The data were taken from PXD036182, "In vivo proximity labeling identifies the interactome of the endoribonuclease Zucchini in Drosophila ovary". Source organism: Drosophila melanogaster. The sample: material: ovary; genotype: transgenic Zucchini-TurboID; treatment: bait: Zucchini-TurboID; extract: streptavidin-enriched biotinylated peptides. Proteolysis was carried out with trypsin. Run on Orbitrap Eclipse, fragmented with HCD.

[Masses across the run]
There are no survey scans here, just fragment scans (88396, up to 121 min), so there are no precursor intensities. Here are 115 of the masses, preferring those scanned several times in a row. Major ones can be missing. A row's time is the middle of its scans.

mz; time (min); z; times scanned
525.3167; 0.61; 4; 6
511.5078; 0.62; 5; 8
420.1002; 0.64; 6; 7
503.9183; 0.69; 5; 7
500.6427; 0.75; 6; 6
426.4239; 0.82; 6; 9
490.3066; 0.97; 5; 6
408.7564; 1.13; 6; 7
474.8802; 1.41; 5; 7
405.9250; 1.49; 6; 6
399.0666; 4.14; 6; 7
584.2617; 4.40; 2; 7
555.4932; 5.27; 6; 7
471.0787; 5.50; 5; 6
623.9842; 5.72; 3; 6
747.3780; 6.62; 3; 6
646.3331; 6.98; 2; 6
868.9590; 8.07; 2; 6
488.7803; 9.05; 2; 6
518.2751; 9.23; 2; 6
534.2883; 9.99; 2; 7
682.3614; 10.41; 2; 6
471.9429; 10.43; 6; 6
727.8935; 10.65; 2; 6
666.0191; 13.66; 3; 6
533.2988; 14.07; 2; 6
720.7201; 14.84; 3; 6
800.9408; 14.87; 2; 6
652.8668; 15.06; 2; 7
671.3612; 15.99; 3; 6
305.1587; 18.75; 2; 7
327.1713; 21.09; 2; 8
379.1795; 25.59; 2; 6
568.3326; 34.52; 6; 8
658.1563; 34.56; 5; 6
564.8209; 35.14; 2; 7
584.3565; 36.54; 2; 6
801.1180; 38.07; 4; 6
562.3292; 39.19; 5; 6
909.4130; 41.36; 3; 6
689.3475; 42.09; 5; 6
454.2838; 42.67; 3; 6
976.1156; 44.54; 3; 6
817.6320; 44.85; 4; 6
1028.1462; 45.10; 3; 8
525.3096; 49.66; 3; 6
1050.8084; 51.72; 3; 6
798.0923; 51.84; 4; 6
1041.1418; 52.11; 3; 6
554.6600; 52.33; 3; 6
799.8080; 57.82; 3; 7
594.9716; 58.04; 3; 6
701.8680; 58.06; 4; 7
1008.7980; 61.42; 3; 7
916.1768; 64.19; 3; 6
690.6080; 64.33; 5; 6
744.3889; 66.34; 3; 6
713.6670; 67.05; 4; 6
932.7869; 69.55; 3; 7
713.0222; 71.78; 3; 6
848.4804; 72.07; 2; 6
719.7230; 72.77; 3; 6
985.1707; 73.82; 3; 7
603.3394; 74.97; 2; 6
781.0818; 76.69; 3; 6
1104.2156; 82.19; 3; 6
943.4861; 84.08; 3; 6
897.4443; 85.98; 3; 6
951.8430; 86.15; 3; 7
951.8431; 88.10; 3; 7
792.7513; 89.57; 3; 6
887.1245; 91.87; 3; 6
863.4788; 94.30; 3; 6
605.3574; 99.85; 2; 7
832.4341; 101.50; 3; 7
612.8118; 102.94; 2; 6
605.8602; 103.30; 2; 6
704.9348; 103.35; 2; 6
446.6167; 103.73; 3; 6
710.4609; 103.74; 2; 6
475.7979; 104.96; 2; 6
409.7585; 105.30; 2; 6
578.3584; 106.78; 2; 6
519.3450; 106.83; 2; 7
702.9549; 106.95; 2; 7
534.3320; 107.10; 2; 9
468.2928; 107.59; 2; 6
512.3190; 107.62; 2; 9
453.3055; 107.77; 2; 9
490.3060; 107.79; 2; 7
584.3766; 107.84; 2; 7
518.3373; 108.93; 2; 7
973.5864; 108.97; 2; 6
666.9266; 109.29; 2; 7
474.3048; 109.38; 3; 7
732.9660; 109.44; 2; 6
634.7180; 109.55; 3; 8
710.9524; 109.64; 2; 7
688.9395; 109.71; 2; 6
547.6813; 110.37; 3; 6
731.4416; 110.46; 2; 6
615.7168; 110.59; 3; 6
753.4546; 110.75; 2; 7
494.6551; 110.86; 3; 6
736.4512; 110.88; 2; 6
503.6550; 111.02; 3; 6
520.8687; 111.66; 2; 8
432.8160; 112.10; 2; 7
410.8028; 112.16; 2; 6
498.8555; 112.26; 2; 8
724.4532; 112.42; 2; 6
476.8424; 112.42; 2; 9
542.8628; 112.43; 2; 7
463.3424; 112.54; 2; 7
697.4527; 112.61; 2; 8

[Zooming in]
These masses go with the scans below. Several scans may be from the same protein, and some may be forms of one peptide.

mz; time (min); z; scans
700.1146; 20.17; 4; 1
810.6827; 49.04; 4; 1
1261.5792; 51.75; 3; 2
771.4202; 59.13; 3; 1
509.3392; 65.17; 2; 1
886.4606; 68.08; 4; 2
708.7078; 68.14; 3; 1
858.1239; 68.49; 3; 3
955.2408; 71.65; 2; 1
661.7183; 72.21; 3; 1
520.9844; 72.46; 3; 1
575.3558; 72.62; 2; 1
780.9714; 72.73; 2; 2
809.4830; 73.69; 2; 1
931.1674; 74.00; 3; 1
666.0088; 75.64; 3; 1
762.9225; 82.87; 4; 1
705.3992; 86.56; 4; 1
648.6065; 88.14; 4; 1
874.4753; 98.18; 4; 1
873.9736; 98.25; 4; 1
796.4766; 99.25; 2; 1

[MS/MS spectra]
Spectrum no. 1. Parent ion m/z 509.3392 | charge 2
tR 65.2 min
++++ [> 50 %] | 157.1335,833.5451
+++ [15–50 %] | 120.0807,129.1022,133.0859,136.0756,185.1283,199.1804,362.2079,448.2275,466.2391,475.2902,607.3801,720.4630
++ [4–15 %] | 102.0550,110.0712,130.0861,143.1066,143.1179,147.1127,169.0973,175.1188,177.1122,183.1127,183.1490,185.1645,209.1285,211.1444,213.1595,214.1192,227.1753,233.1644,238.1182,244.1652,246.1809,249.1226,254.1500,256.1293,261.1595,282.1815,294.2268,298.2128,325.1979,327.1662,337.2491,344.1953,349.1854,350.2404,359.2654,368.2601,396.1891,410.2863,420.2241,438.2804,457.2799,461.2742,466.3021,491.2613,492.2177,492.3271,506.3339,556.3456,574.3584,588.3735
Labelled peaks: 147.1127 is y1 +K, 246.1809 is y2 +V, 359.2654 is y3 +L, 506.3339 is y4 +F, 607.3801 is y5 +T, 720.4630 is y6 +L, 833.5451 is y7 +I, 185.1283 is b2 +AI, 298.2128 is b3 +I, 129.1022 is y1-18, 130.0861 is y1-17, 157.1335 is a2, 185.1645 is internal LV-28, 199.1804 is internal II-28, 213.1595 is internal LV, 227.1753 is internal II, 233.1644 is internal FL-28, 249.1226 is internal TF, 261.1595 is internal FL, 344.1953 is internal LTF-18, 362.2079 is internal LTF, 461.2742 is internal TFLV, 475.2902 is internal ILTF, 120.0807 is imm. F
ID: AIILTFLVK
P(correct): 0.99
Protein: NPC1 protein (Npc1a, Q9U5W1)

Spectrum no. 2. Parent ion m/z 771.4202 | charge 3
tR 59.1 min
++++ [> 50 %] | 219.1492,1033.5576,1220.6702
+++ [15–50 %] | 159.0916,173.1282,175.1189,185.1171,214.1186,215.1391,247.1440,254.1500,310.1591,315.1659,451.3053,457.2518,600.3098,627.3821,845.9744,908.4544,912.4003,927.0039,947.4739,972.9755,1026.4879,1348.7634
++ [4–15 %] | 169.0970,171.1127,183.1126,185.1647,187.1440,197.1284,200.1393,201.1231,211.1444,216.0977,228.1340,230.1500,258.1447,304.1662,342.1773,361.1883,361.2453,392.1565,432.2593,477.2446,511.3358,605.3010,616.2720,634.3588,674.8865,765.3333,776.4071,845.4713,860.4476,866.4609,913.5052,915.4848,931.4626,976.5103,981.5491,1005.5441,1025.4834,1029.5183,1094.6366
Labelled peaks: 361.2453 is y3 +TLK, 634.3588 is y5 +C[+57.0215]L, 1220.6702 is y10, 1348.7634 is y11 +K, 674.8865 is y11(2+), 845.4713 is y15(2+), 927.0039 is y16(2+) +Y, 1033.5576 is y19(2+) +GGV, 247.1440 is b2 +FV, 304.1662 is b3 +G, 361.1883 is b4 +G, 976.5103 is b18(2+), 1005.5441 is y8-17, 219.1492 is a2, 214.1186 is internal VGG, 342.1773 is internal GGNI, 392.1565 is internal YGGN, 845.9744 is y15(2+)+i
ID: FVGGVYGGNIKPTQFLC[+57.0215]LTLK
P(correct): 0.90
Protein: Pre-mRNA-splicing factor 38 (Prp38, Q7JVL3)

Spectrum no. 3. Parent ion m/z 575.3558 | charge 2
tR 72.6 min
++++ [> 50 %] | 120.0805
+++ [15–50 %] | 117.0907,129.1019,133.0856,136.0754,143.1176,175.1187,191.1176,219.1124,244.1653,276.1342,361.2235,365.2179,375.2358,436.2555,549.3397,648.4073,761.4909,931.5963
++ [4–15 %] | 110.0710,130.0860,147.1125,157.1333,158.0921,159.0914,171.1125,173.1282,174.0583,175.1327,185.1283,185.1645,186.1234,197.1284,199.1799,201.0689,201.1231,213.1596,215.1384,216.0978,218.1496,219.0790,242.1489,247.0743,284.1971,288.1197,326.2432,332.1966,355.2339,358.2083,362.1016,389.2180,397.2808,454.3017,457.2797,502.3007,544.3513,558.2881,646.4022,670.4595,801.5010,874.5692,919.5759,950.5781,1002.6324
Labelled peaks: 147.1125 is y1 +K, 218.1496 is y2 +A, 365.2179 is y3 +F, 436.2555 is y4 +A, 549.3397 is y5 +L, 648.4073 is y6 +V, 761.4909 is y7 +L, 874.5692 is y8 +I, 931.5963 is y9 +G, 1002.6324 is y10 +A, 219.1124 is b2 +FA, 276.1342 is b3 +G, 389.2180 is b4 +I, 502.3007 is b5 +L, 129.1019 is y1-18, 130.0860 is y1-17, 201.1231 is y2-17, 191.1176 is a2, 361.2235 is a4, 143.1176 is internal GI-28, 157.1333 is internal LA-28, 171.1125 is internal GI, 185.1283 is internal LA, 185.1645 is internal LV-28, 213.1596 is internal LV, 242.1489 is internal AGI, 284.1971 is internal GIL, 326.2432 is internal ILV, 332.1966 is internal LAF, 355.2339 is internal AGIL, 397.2808 is internal LVLA, 120.0805 is imm. F
ID: FAGILVLAFAK
P(correct): 0.99
Protein: NPC1 protein (Npc1a, Q9U5W1)

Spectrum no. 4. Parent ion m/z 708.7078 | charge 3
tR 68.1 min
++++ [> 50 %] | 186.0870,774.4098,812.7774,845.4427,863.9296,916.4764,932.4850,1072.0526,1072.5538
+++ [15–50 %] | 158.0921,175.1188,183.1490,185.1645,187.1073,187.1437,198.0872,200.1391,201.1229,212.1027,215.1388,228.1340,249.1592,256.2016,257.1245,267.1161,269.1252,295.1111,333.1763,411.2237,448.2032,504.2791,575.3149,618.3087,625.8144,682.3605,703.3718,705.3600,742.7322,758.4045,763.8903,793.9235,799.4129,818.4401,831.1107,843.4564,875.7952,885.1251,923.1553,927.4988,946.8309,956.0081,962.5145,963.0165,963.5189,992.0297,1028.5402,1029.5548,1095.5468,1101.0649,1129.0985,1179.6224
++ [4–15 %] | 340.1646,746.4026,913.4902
Labelled peaks: 411.2237 is y3 +YTK, 758.4045 is y6 +SFL, 845.4427 is y7 +S, 916.4764 is y8 +A, 1029.5548 is y9 +L, 705.3600 is b7, 818.4401 is b8 +I, 932.4850 is b9 +N, 1095.5468 is b10 +Y, 228.1340 is b5-18(2+), 504.2791 is internal INYL
ID: KTGSVTMINYLASSFLYTK
P(correct): 0.90
Protein: Thioredoxin-related transmembrane protein 2 homolog (CG11007, Q7JW12)

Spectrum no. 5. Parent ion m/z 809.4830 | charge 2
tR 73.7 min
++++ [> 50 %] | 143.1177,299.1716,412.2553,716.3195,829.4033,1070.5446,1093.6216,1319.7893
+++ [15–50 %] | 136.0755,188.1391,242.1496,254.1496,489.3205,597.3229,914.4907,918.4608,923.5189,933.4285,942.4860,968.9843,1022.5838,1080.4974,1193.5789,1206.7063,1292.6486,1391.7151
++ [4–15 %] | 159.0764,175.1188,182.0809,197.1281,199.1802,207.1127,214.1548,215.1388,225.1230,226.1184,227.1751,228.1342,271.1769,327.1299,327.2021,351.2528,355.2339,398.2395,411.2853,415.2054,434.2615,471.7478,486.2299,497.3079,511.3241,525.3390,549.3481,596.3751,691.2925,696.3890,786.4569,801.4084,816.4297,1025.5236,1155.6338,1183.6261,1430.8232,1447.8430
Labelled peaks: 434.2615 is y4, 597.3229 is y5 +Y, 696.3890 is y6 +V, 923.5189 is y8 +NI, 1022.5838 is y9 +V, 1093.6216 is y10 +A, 1206.7063 is y11 +I, 1319.7893 is y12 +L, 1447.8430 is y13 +Q, 299.1716 is b2 +[+57.0215]-IQ, 412.2553 is b3 +L, 525.3390 is b4 +I, 596.3751 is b5 +A, 1430.8232 is y13-17, 143.1177 is a1, 271.1769 is a2, 327.2021 is internal VNI, 355.2339 is internal QLI, 398.2395 is internal IAVN, 136.0755 is imm. Y
ID: [+57.0215]-IQLIAVNIVYSLSK
P(correct): 0.85
Protein: SD01637p (Paip1, Q7K581)

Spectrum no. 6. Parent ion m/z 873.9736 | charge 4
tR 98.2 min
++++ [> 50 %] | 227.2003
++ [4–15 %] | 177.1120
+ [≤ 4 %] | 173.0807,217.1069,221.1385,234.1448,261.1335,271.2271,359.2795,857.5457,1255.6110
Labelled peaks: 234.1448 is y2 +SK, 1255.6110 is y10
ID: IVAPPERKYSVWIGGSILASLSTFQQMWISK
P(correct): 0.60
Protein: Actin-42A (Act42A, P02572), if the peptide is right

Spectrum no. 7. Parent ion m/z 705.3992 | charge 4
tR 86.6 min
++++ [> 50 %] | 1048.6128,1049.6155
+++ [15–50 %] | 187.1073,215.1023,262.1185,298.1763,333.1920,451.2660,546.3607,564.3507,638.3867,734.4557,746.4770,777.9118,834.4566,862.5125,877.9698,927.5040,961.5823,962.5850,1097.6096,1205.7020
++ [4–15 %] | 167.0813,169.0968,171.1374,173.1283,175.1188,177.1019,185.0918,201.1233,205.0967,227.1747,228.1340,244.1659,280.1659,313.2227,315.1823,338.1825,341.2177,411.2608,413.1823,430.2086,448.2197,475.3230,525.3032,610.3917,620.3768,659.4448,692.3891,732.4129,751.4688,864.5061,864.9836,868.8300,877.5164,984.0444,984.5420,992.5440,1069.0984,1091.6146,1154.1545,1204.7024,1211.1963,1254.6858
Labelled peaks: 475.3230 is y4, 546.3607 is y5 +A, 659.4448 is y6 +I, 746.4770 is y7 +S, 877.5164 is y8 +M, 992.5440 is y9 +D, 1091.6146 is y10 +V, 1254.6858 is y11 +Y, 777.9118 is y14(2+) +GDK, 834.4566 is y15(2+) +I, 877.9698 is y16(2+) +S, 927.5040 is y17(2+) +V, 984.0444 is y18(2+) +I, 1069.0984 is y20(2+) +GL, 1097.6096 is y21(2+) +G, 1154.1545 is y22(2+) +I, 868.8300 is y25(3+) +PSI, 215.1023 is b2 +VD, 187.1073 is a2, 228.1340 is internal IGG, 280.1659 is internal PSI-18, 298.1763 is internal PSI, 341.2177 is internal IIGG, 411.2608 is internal PSII, 525.3032 is internal PSIIGG, 984.5420 is y18(2+)+i
ID: VDPSIIGGLIVSIGDKYVDMSIATKVK
P(correct): 0.99
Protein: ATP synthase subunit O, mitochondrial (ATPsynO, Q24439)
Another precursor seems to contribute: GFGVSVQGIIIYR, charge 2, m/z 704.90; its peaks: 175.1188 is y1, 205.0967 is b2, 262.1185 is b3, 338.1825 is y2, 448.2197 is b5, 451.2660 is y3, 564.3507 is y4, 734.4557 is y6, 862.5125 is y7, 961.5823 is y8, 1048.6128 is y9, 1204.7024 is y11

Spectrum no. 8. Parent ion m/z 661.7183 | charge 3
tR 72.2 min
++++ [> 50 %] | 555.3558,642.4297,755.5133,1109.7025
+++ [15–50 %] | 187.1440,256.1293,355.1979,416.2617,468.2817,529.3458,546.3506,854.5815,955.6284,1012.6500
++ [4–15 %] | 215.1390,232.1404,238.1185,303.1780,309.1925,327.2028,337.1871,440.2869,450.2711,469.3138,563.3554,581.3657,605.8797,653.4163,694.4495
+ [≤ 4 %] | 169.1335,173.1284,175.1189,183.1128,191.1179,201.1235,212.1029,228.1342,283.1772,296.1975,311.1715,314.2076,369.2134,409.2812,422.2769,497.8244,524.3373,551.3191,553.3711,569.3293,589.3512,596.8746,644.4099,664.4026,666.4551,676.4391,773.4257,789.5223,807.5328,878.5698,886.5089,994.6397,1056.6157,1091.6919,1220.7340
Labelled peaks: 773.4257 is y7, 886.5089 is y8 +L, 1056.6157 is y10 +GL, 191.1179 is a2
ID: FAPATVNLLGLLADNGRLK
P(correct): 0.60
Protein: ATP synthase subunit O, mitochondrial (ATPsynO, Q24439), if the peptide is right

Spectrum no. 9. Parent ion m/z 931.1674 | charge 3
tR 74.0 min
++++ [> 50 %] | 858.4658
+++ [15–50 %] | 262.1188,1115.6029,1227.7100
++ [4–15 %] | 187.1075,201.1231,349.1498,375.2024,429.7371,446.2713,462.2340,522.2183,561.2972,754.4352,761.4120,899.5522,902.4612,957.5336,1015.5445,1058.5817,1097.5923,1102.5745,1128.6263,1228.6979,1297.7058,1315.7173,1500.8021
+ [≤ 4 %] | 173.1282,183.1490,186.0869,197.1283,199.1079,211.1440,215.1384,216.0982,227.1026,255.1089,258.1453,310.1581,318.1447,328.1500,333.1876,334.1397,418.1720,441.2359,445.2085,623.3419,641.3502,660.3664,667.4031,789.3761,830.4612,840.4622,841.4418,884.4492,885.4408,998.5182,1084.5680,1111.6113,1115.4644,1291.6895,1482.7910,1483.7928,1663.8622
Labelled peaks: 333.1876 is y3 +ASR, 446.2713 is y4 +L, 561.2972 is y5 +D, 660.3664 is y6 +V, 761.4120 is y7 +T, 858.4658 is y8 +P, 429.7371 is y8(2+), 957.5336 is y9 +V, 1058.5817 is y10 +T, 1115.6029 is y11 +G, 1228.6979 is y12 +I, 1315.7173 is y13 +S, 1500.8021 is y15 +GQ, 1663.8622 is y16 +Y, 262.1188 is b2 +FN, 375.2024 is b3 +I, 462.2340 is b4 +S, 789.3761 is b7 +PET, 902.4612 is b8 +I, 1015.5445 is b9 +I, 1128.6263 is b10 +L, 1291.6895 is b11 +Y, 840.4622 is y8-18, 841.4418 is y8-17, 1097.5923 is y11-18, 1297.7058 is y13-18, 1482.7910 is y15-18, 445.2085 is b4-17, 884.4492 is b8-18, 885.4408 is b8-17, 998.5182 is b9-17, 1111.6113 is b10-17, 173.1282 is internal IS-28, 186.0869 is internal GQ, 197.1283 is internal VP, 199.1079 is internal PT, 201.1231 is internal IS, 215.1384 is internal TI, 216.0982 is internal QS, 227.1026 is internal PE, 258.1453 is internal SIG, 328.1500 is internal PET, 349.1498 is internal YGQ, 441.2359 is internal PETI, 667.4031 is internal PETIIL, 1483.7928 is y15-18+i
ID: FNISPETIILYGQSIGTVPTVDLASR
P(correct): 0.99
Protein: palmitoyl-protein hydrolase (CG11935, A0A4D6K2Q0)

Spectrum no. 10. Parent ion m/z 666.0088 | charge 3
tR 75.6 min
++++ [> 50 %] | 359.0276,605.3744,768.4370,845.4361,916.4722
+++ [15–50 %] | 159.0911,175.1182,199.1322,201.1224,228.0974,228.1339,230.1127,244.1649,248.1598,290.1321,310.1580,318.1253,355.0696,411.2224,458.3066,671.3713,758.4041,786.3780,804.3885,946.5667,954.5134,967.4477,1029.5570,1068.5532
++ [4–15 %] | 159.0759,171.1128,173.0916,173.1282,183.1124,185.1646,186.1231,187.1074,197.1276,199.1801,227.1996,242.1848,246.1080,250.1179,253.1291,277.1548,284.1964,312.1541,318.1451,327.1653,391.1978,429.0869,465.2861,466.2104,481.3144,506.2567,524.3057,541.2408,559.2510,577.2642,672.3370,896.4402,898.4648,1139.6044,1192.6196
Compared with scan 4, the neutral mass is about 128.10 Da lighter. The peaks in common include scan 4's y3, y6, y7, y8 and y9. Shifted by that mass: scan 4's b7 to 577.2642 (b6 here), b9 to 804.3885 (b8 here), b10 to 967.4477 (b9 here).
Labelled peaks: 248.1598 is y2 +TK, 411.2224 is y3 +Y, 524.3057 is y4 +L, 671.3713 is y5 +F, 758.4041 is y6 +S, 845.4361 is y7 +S, 916.4722 is y8 +A, 1029.5570 is y9 +L, 1192.6196 is y10 +Y, 159.0759 is b2 +TG, 246.1080 is b3 +S, 577.2642 is b6 +VTM, 804.3885 is b8 +IN, 967.4477 is b9 +Y, 898.4648 is y8-18, 228.0974 is b3-18, 327.1653 is b4-18, 559.2510 is b6-18, 672.3370 is b7-18, 786.3780 is b8-18, 391.1978 is internal INY
ID: TGSVTMINYLASSFLYTK
P(correct): 0.99
Protein: Thioredoxin-related transmembrane protein 2 homolog (CG11007, Q7JW12)
Another precursor seems to contribute: MWITNGGVANWYFVLAR, charge 3, m/z 666.67; its peaks: 175.1182 is y1, 318.1253 is b2, 458.3066 is y4, 605.3744 is y5, 768.4370 is y6, 954.5134 is y7, 1068.5532 is y8

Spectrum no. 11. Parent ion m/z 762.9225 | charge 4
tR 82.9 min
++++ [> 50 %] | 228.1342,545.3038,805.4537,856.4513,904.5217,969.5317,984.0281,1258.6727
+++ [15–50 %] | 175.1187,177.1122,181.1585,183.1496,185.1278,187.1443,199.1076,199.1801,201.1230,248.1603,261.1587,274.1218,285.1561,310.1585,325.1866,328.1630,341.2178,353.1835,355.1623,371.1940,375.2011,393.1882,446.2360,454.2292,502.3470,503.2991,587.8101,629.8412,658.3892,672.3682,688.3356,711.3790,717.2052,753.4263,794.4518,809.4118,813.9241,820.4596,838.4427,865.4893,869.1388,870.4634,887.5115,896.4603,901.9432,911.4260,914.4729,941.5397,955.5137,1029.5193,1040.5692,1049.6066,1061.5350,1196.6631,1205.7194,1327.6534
Labelled peaks: 248.1603 is y2 +TK, 1327.6534 is y12, 813.9241 is y15(2+) +VSI, 870.4634 is y16(2+) +I, 955.5137 is y18(2+) +GL, 984.0281 is y19(2+) +G, 1040.5692 is y20(2+) +I, 672.3682 is b6, 856.4513 is b8 +PS, 969.5317 is b9 +I, 1196.6631 is b12 +IGG, 838.4427 is b8-18, 187.1443 is a2, 941.5397 is a9, 228.1342 is internal IGG, 341.2178 is internal IIGG
ID: ITSRVDPSIIGGLIVSIGDKYVDMSIATK
P(correct): 0.90
Protein: ATP synthase subunit O, mitochondrial (ATPsynO, Q24439)

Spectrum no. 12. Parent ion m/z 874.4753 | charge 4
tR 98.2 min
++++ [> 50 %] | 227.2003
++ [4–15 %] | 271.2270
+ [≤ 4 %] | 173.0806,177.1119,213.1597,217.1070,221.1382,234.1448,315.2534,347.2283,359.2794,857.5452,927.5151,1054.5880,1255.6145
Labelled peaks: 234.1448 is y2 +SK, 347.2283 is y3 +I, 1255.6145 is y10, 213.1597 is b2 +IV, 927.5151 is b17(2+)
ID: IVAPPERKYSVWIGGSILASLSTFQQMWISK selected as M+2
P(correct): 0.60
Protein: Actin-42A (Act42A, P02572), if the peptide is right

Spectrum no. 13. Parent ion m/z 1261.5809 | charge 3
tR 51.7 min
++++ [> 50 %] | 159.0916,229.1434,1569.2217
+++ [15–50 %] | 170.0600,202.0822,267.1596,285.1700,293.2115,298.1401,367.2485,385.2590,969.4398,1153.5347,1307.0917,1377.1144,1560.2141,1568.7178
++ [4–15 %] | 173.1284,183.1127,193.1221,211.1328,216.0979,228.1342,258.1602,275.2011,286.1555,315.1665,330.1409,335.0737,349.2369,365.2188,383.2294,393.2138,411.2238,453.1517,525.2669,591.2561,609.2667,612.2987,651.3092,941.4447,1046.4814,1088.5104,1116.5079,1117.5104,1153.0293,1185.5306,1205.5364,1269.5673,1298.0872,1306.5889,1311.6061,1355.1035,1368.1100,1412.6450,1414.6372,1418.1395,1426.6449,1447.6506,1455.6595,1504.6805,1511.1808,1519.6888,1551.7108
Labelled peaks: -
ID: none found

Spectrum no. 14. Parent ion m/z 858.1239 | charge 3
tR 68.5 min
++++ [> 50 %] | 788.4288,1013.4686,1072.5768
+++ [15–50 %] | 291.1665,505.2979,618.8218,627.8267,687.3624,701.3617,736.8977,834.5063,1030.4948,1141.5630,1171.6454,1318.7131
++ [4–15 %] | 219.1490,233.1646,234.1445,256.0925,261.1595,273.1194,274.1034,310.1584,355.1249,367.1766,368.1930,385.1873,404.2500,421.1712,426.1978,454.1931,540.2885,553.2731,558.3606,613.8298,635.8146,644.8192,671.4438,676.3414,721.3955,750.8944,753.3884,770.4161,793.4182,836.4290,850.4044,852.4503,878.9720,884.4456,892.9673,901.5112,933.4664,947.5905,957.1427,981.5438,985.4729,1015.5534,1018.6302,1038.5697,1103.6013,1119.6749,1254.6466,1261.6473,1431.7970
Labelled peaks: 234.1445 is y2 +SK, 291.1665 is y3 +G, 404.2500 is y4 +I, 505.2979 is y5 +T, 788.4288 is y7 +PW, 901.5112 is y8 +L, 1015.5534 is y9 +N, 1072.5768 is y10 +G, 1171.6454 is y11 +V, 1318.7131 is y12 +F, 1431.7970 is y13 +L, 274.1034 is b3 +[+42.0106]-SSG, 421.1712 is b4 +F, 676.3414 is b6 +VR, 850.4044 is b8 +SS, 1013.4686 is b9 +Y, 1141.5630 is b10 +K, 1254.6466 is b11 +L, 627.8267 is b11(2+), 701.3617 is b12(2+) +F, 750.8944 is b13(2+) +V, 836.4290 is b15(2+) +GN, 892.9673 is b16(2+) +L, 770.4161 is y7-18, 256.0925 is b3-18, 618.8218 is b11-18(2+), 985.4729 is a9, 852.4503 is p-17(3+), 233.1646 is internal LF-28, 261.1595 is internal LF, 367.1766 is internal PWT-18, 385.1873 is internal PWT
ID: [+42.0106]-SSGFVRSSYKLFVGNLPWTIGSK
P(correct): 0.99
Protein: IP20449p (CG8021-RA, B3DNE9)

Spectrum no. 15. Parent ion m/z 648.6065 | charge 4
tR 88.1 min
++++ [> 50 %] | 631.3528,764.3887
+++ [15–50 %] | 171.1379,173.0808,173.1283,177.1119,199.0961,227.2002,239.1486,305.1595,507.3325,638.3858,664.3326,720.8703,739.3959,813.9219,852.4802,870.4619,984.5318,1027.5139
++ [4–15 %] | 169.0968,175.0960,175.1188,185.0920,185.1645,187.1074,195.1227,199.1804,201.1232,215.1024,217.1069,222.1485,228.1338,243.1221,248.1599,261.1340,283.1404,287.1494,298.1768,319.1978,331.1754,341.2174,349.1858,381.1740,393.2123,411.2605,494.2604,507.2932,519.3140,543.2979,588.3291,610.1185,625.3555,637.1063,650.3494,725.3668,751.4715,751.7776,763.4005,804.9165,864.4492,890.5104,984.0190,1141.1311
Against scan 7, the neutral mass is about 227.17 Da lighter. Recurring here: that scan's b2. Moved by the same mass: scan 7's y4 to 248.1599 (y2 here), y5 to 319.1978 (y3 here), y7 to 519.3140 (y5 here), y8 to 650.3494 (y6 here), y10 to 864.4492 (y8 here).
Labelled peaks: 248.1599 is y2 +TK, 319.1978 is y3 +A, 519.3140 is y5 +SI, 650.3494 is y6 +M, 864.4492 is y8 +VD, 1027.5139 is y9 +Y, 664.3326 is y12(2+) +GDK, 720.8703 is y13(2+) +I, 764.3887 is y14(2+) +S, 813.9219 is y15(2+) +V, 870.4619 is y16(2+) +I, 984.0190 is y19(2+) +GGL, 215.1024 is b2 +VD, 625.3555 is b6, 739.3959 is b8 +GG, 852.4802 is b9 +L, 804.9165 is y15-18(2+), 381.1740 is b4-18, 494.2604 is b5-18, 187.1074 is a2, 228.1338 is internal IGG, 298.1768 is internal PSI, 341.2174 is internal IIGG, 411.2605 is internal PSII
ID: VDPSIIGGLIVSIGDKYVDMSIATK
P(correct): 0.99
Protein: ATP synthase subunit O, mitochondrial (ATPsynO, Q24439)

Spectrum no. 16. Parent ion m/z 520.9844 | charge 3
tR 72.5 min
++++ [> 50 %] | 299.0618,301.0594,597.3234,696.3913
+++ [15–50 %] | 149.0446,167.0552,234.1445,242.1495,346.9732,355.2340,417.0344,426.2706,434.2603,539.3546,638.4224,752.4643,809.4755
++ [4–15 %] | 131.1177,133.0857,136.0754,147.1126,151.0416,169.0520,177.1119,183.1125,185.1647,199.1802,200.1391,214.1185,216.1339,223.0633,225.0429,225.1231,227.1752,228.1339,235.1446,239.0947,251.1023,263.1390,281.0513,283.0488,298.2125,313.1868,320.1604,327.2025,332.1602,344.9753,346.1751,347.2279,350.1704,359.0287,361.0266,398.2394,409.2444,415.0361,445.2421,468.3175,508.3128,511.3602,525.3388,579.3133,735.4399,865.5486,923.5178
Relative to scan 5, the neutral mass is about 57.02 Da lighter. Recurring here: that scan's y4, y5, y6 and y8. Moved by the same mass: scan 5's b2 to 242.1495, b3 to 355.2340, b4 to 468.3175, b5 to 539.3546.
Labelled peaks: 147.1126 is y1 +K, 234.1445 is y2 +S, 347.2279 is y3 +L, 434.2603 is y4 +S, 597.3234 is y5 +Y, 696.3913 is y6 +V, 809.4755 is y7 +I, 923.5178 is y8 +N, 242.1495 is b2 +IQ, 355.2340 is b3 +L, 468.3175 is b4 +I, 539.3546 is b5 +A, 638.4224 is b6 +V, 752.4643 is b7 +N, 865.5486 is b8 +I, 216.1339 is y2-18, 579.3133 is y5-18, 225.1231 is b2-17, 735.4399 is b7-17, 511.3602 is a5, 199.1802 is internal LI-28, 200.1391 is internal NI-28, 214.1185 is internal VN, 227.1752 is internal LI, 228.1339 is internal NI, 235.1446 is internal VY-28, 251.1023 is internal YS, 263.1390 is internal VY, 298.2125 is internal LIA, 327.2025 is internal VNI, 332.1602 is internal VYS-18, 350.1704 is internal VYS, 398.2394 is internal IAVN, 426.2706 is internal QLIA, 136.0754 is imm. Y
ID: IQLIAVNIVYSLSK
P(correct): 0.99
Protein: SD01637p (Paip1, Q7K581)

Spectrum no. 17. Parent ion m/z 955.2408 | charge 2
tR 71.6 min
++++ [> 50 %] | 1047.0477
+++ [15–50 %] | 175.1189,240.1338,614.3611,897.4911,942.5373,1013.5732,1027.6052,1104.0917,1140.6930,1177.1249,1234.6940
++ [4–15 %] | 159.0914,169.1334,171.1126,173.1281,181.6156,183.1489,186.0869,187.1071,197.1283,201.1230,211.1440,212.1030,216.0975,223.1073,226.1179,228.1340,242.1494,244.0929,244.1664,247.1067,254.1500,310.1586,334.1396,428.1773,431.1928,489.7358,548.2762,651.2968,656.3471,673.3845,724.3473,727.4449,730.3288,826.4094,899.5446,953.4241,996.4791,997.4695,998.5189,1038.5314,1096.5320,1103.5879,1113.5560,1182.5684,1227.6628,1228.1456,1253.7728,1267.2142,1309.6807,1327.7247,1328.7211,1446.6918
Labelled peaks: -
ID: unknown

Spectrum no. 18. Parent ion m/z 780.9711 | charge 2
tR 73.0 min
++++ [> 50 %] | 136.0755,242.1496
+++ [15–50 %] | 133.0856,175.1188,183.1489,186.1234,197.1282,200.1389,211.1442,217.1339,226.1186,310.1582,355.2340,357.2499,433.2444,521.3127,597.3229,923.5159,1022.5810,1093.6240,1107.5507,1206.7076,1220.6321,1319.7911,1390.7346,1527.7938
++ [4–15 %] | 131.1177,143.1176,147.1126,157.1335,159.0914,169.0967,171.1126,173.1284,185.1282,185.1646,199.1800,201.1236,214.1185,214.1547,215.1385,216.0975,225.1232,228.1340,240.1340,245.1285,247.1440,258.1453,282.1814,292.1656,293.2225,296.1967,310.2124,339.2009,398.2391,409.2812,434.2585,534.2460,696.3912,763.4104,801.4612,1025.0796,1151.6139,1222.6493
The same neutral mass as scan 16, at another charge. The peaks in common include scan 16's b2, b3, y1, y4, y5, y6 and y8.
Labelled peaks: 147.1126 is y1 +K, 434.2585 is y4 +SLS, 597.3229 is y5 +Y, 696.3912 is y6 +V, 923.5159 is y8 +NI, 1022.5810 is y9 +V, 1093.6240 is y10 +A, 1206.7076 is y11 +I, 1319.7911 is y12 +L, 242.1496 is b2 +IQ, 355.2340 is b3 +L, 225.1232 is b2-17, 214.1547 is a2, 398.2391 is internal IAVN, 136.0755 is imm. Y
ID: IQLIAVNIVYSLSK
P(correct): 0.99
Protein: SD01637p (Paip1, Q7K581)

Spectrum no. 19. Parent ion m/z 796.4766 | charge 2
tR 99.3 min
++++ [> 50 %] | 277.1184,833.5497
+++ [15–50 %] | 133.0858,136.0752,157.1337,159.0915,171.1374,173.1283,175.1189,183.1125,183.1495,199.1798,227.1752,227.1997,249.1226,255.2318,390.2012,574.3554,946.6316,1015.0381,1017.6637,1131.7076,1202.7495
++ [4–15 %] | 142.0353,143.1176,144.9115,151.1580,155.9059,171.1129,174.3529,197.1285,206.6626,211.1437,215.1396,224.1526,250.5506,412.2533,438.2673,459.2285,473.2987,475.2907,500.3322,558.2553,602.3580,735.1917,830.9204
Labelled peaks: 833.5497 is y7, 946.6316 is y8 +I, 1017.6637 is y9 +A, 1131.7076 is y10 +N, 1202.7495 is y11 +A, 277.1184 is b2 +FE, 390.2012 is b3 +L, 500.3322 is y9-18(2+), 558.2553 is b5-17, 249.1226 is a2, 197.1285 is internal LT-18, 199.1798 is internal II-28, 215.1396 is internal LT, 227.1752 is internal II, 412.2533 is internal NAII, 475.2907 is internal ILTF
ID: FELANAIILTFLVK
P(correct): 0.90
Protein: NPC1 protein (Npc1a, Q9U5W1)

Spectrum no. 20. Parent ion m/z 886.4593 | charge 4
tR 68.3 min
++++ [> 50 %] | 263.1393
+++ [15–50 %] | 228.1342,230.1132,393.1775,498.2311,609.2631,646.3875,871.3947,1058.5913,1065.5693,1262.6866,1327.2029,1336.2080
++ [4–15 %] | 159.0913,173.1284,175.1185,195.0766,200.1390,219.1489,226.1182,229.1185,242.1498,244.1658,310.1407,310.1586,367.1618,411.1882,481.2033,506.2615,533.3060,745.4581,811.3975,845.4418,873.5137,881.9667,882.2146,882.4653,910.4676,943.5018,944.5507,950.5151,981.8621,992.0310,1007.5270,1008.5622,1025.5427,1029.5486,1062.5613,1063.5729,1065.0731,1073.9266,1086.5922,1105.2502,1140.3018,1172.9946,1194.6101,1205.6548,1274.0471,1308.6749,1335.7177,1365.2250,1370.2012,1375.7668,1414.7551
Labelled peaks: -
ID: not identified
Seems to contain ions of: FVPSVDINANVQIGFNAQVLSTGLR, charge 3, m/z 887.14; its peaks: 175.1185 is y1, 533.3060 is y5, 646.3875 is y6, 745.4581 is y7, 873.5137 is y8, 944.5507 is y9, 1058.5913 is y10, 1262.6866 is y12, 1375.7668 is y13

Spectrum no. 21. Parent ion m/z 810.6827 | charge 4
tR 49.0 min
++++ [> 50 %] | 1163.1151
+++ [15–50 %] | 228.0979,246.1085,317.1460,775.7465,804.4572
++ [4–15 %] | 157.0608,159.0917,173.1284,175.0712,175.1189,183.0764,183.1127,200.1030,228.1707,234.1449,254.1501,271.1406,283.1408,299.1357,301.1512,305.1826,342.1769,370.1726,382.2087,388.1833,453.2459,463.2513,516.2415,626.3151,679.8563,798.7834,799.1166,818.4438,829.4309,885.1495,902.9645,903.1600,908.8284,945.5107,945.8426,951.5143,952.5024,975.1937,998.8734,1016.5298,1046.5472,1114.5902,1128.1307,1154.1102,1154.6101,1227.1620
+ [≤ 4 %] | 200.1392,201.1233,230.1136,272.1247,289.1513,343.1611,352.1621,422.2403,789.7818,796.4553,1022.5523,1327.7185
Labelled peaks: 234.1449 is y2 +SK, 305.1826 is y3 +A, 463.2513 is y5 +SA, 626.3151 is y6 +Y, 679.8563 is y13(2+), 829.4309 is y16(2+) +GLE, 902.9645 is y17(2+) +F, 952.5024 is y18(2+) +V, 1016.5298 is y19(2+) +Q, 1114.5902 is y21(2+) +PV, 1163.1151 is y22(2+) +P, 775.7465 is y22(3+), 1227.1620 is y23(2+) +K, 818.4438 is y23(3+), 885.1495 is y25(3+) +TV, 908.8284 is y26(3+) +A, 951.5143 is y27(3+) +Q, 975.1937 is y28(3+) +A, 998.8734 is y29(3+) +A, 1022.5523 is y30(3+) +A, 175.0712 is b2 +SS, 246.1085 is b3 +A, 317.1460 is b4 +A, 388.1833 is b5 +A, 516.2415 is b6 +Q, 1154.1102 is y22-18(2+), 1154.6101 is y22-17(2+), 157.0608 is b2-18, 228.0979 is b3-18, 299.1357 is b4-18, 370.1726 is b5-18, 289.1513 is a4, 173.1284 is internal TV-28, 183.1127 is internal TV-18, 200.1030 is internal AQ, 201.1233 is internal TV, 228.1707 is internal VK, 230.1136 is internal SAA, 271.1406 is internal AAQ, 283.1408 is internal QAT-18, 301.1512 is internal QAT, 342.1769 is internal AAAQ, 422.2403 is internal PPVQ
ID: SSAAAQATVKPPVQVFGLEGRYATALYSAASK
P(correct): 0.99
Protein: ATP synthase subunit O, mitochondrial (ATPsynO, Q24439)

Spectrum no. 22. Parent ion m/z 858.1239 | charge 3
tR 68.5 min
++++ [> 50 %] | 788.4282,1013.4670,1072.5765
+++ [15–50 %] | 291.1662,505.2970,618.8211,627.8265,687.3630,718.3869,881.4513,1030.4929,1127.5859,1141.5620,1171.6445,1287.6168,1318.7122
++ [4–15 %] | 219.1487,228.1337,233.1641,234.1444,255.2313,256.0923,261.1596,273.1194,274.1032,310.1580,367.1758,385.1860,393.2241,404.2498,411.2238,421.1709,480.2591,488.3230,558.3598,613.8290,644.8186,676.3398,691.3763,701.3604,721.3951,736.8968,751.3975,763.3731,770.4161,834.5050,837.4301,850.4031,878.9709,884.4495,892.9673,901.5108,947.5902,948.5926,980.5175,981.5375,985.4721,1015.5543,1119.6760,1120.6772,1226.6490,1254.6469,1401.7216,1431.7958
Same precursor as scan 14 and at about the same time. The peaks in common include scan 14's y5, y7, y8, y9, y10, y11, y12 and y13.
Labelled peaks: 234.1444 is y2 +SK, 291.1662 is y3 +G, 404.2498 is y4 +I, 505.2970 is y5 +T, 691.3763 is y6 +W, 788.4282 is y7 +P, 901.5108 is y8 +L, 1015.5543 is y9 +N, 1072.5765 is y10 +G, 1171.6445 is y11 +V, 1318.7122 is y12 +F, 1431.7958 is y13 +L, 274.1032 is b3 +[+42.0106]-SSG, 421.1709 is b4 +F, 676.3398 is b6 +VR, 763.3731 is b7 +S, 850.4031 is b8 +S, 1013.4670 is b9 +Y, 1141.5620 is b10 +K, 1254.6469 is b11 +L, 627.8265 is b11(2+), 1401.7216 is b12 +F, 701.3604 is b12(2+), 892.9673 is b16(2+), 770.4161 is y7-18, 256.0923 is b3-18, 618.8211 is b11-18(2+), 884.4495 is b16-17(2+), 985.4721 is a9, 1226.6490 is a11, 228.1337 is internal NL, 233.1641 is internal LF-28, 261.1596 is internal LF, 367.1758 is internal PWT-18, 385.1860 is internal PWT, 488.3230 is internal KLFV
ID: [+42.0106]-SSGFVRSSYKLFVGNLPWTIGSK
P(correct): 0.99
Protein: IP20449p (CG8021-RA, B3DNE9)

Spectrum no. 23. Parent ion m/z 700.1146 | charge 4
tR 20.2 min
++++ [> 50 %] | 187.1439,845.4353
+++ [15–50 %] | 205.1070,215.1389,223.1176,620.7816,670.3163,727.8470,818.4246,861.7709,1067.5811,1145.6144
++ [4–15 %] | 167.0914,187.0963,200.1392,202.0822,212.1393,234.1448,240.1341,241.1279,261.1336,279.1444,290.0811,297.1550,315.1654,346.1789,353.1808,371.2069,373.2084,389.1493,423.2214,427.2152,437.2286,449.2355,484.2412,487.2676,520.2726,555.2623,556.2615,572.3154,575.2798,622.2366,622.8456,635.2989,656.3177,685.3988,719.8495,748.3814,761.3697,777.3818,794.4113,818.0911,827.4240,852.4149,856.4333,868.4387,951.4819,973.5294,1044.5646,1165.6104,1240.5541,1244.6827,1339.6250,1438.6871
Labelled peaks: 234.1448 is y2 +SK, 449.2355 is y4 +SQ, 520.2726 is y5 +A, 635.2989 is y6 +D, 748.3814 is y7 +L, 845.4353 is y8 +P, 423.2214 is y8(2+), 973.5294 is y9 +K, 487.2676 is y9(2+), 1044.5646 is y10 +A, 1145.6144 is y11 +T, 1244.6827 is y12 +V, 622.8456 is y12(2+), 794.4113 is y22(3+), 818.0911 is y23(3+) +A, 861.7709 is y24(3+) +M, 215.1389 is b2 +TI, 346.1789 is b3 +M, 484.2412 is b9(2+), 1165.6104 is b11 +VV, 727.8470 is b13(2+) +C[+57.0215]E, 777.3818 is b14(2+) +V, 827.4240 is y8-18, 868.4387 is b16-18(2+), 187.1439 is a2, 200.1392 is internal AK, 290.0811 is internal C[+57.0215]E, 389.1493 is internal VC[+57.0215]E, 818.4246 is y23(3+)+i
ID: TIMAAHRGEVVC[+57.0215]EVVTAKPLDASQSK
P(correct): 0.99
Protein: ATP synthase subunit O, mitochondrial (ATPsynO, Q24439)

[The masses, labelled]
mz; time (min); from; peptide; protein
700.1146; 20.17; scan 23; TIMAAHRGEVVC[+57.0215]EVVTAKPLDASQSK; ATPsynO
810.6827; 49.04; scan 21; SSAAAQATVKPPVQVFGLEGRYATALYSAASK; ATPsynO
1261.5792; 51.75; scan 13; unlabelled; -
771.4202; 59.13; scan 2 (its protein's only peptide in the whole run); FVGGVYGGNIKPTQFLC[+57.0215]LTLK; Prp38 (rests on one peptide)
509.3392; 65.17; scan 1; AIILTFLVK; Npc1a
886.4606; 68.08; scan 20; unlabelled; -
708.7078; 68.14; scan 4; KTGSVTMINYLASSFLYTK; CG11007
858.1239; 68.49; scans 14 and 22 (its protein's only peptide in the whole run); [+42.0106]-SSGFVRSSYKLFVGNLPWTIGSK; IP20449p (B3DNE9) (rests on one peptide)
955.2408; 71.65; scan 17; unlabelled; -
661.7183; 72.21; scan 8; FAPATVNLLGLLADNGRLK (uncertain); ATPsynO, if the peptide is right
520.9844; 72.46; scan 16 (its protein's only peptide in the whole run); IQLIAVNIVYSLSK; Paip1 (rests on one peptide)
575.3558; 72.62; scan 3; FAGILVLAFAK; Npc1a
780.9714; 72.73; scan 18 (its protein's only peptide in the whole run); IQLIAVNIVYSLSK; Paip1 (rests on one peptide)
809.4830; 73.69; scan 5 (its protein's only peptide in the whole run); [+57.0215]-IQLIAVNIVYSLSK; Paip1 (rests on one peptide)
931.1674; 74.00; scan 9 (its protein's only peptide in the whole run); FNISPETIILYGQSIGTVPTVDLASR; palmitoyl-protein hydrolase (A0A4D6K2Q0) (rests on one peptide)
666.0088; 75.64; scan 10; TGSVTMINYLASSFLYTK; CG11007
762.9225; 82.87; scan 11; ITSRVDPSIIGGLIVSIGDKYVDMSIATK; ATPsynO
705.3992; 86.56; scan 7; VDPSIIGGLIVSIGDKYVDMSIATKVK; ATPsynO
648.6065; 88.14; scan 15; VDPSIIGGLIVSIGDKYVDMSIATK; ATPsynO
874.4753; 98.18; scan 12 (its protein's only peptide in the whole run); IVAPPERKYSVWIGGSILASLSTFQQMWISK selected as M+2 (uncertain); Act42A, if the peptide is right (rests on one peptide)
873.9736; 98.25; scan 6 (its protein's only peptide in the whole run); IVAPPERKYSVWIGGSILASLSTFQQMWISK (uncertain); Act42A, if the peptide is right (rests on one peptide)
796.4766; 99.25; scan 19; FELANAIILTFLVK; Npc1a

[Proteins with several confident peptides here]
- Scans 1, 3 and 19: 3 peptides of NPC1 protein (Npc1a, Q9U5W1). These scans cover residues 554-567 and 1216-1226 of its 1287 residues.
- Scans 4 and 10: 2 peptides of Thioredoxin-related transmembrane protein 2 homolog (CG11007, Q7JW12). These scans cover residues 71-89 of its 271 residues.
- Scans 7, 11, 15, 21 and 23: 5 peptides of ATP synthase subunit O, mitochondrial (ATPsynO, Q24439). These scans cover residues 15-46, 126-151 and 169-199 of its 209 residues. Scan 8 may belong here too.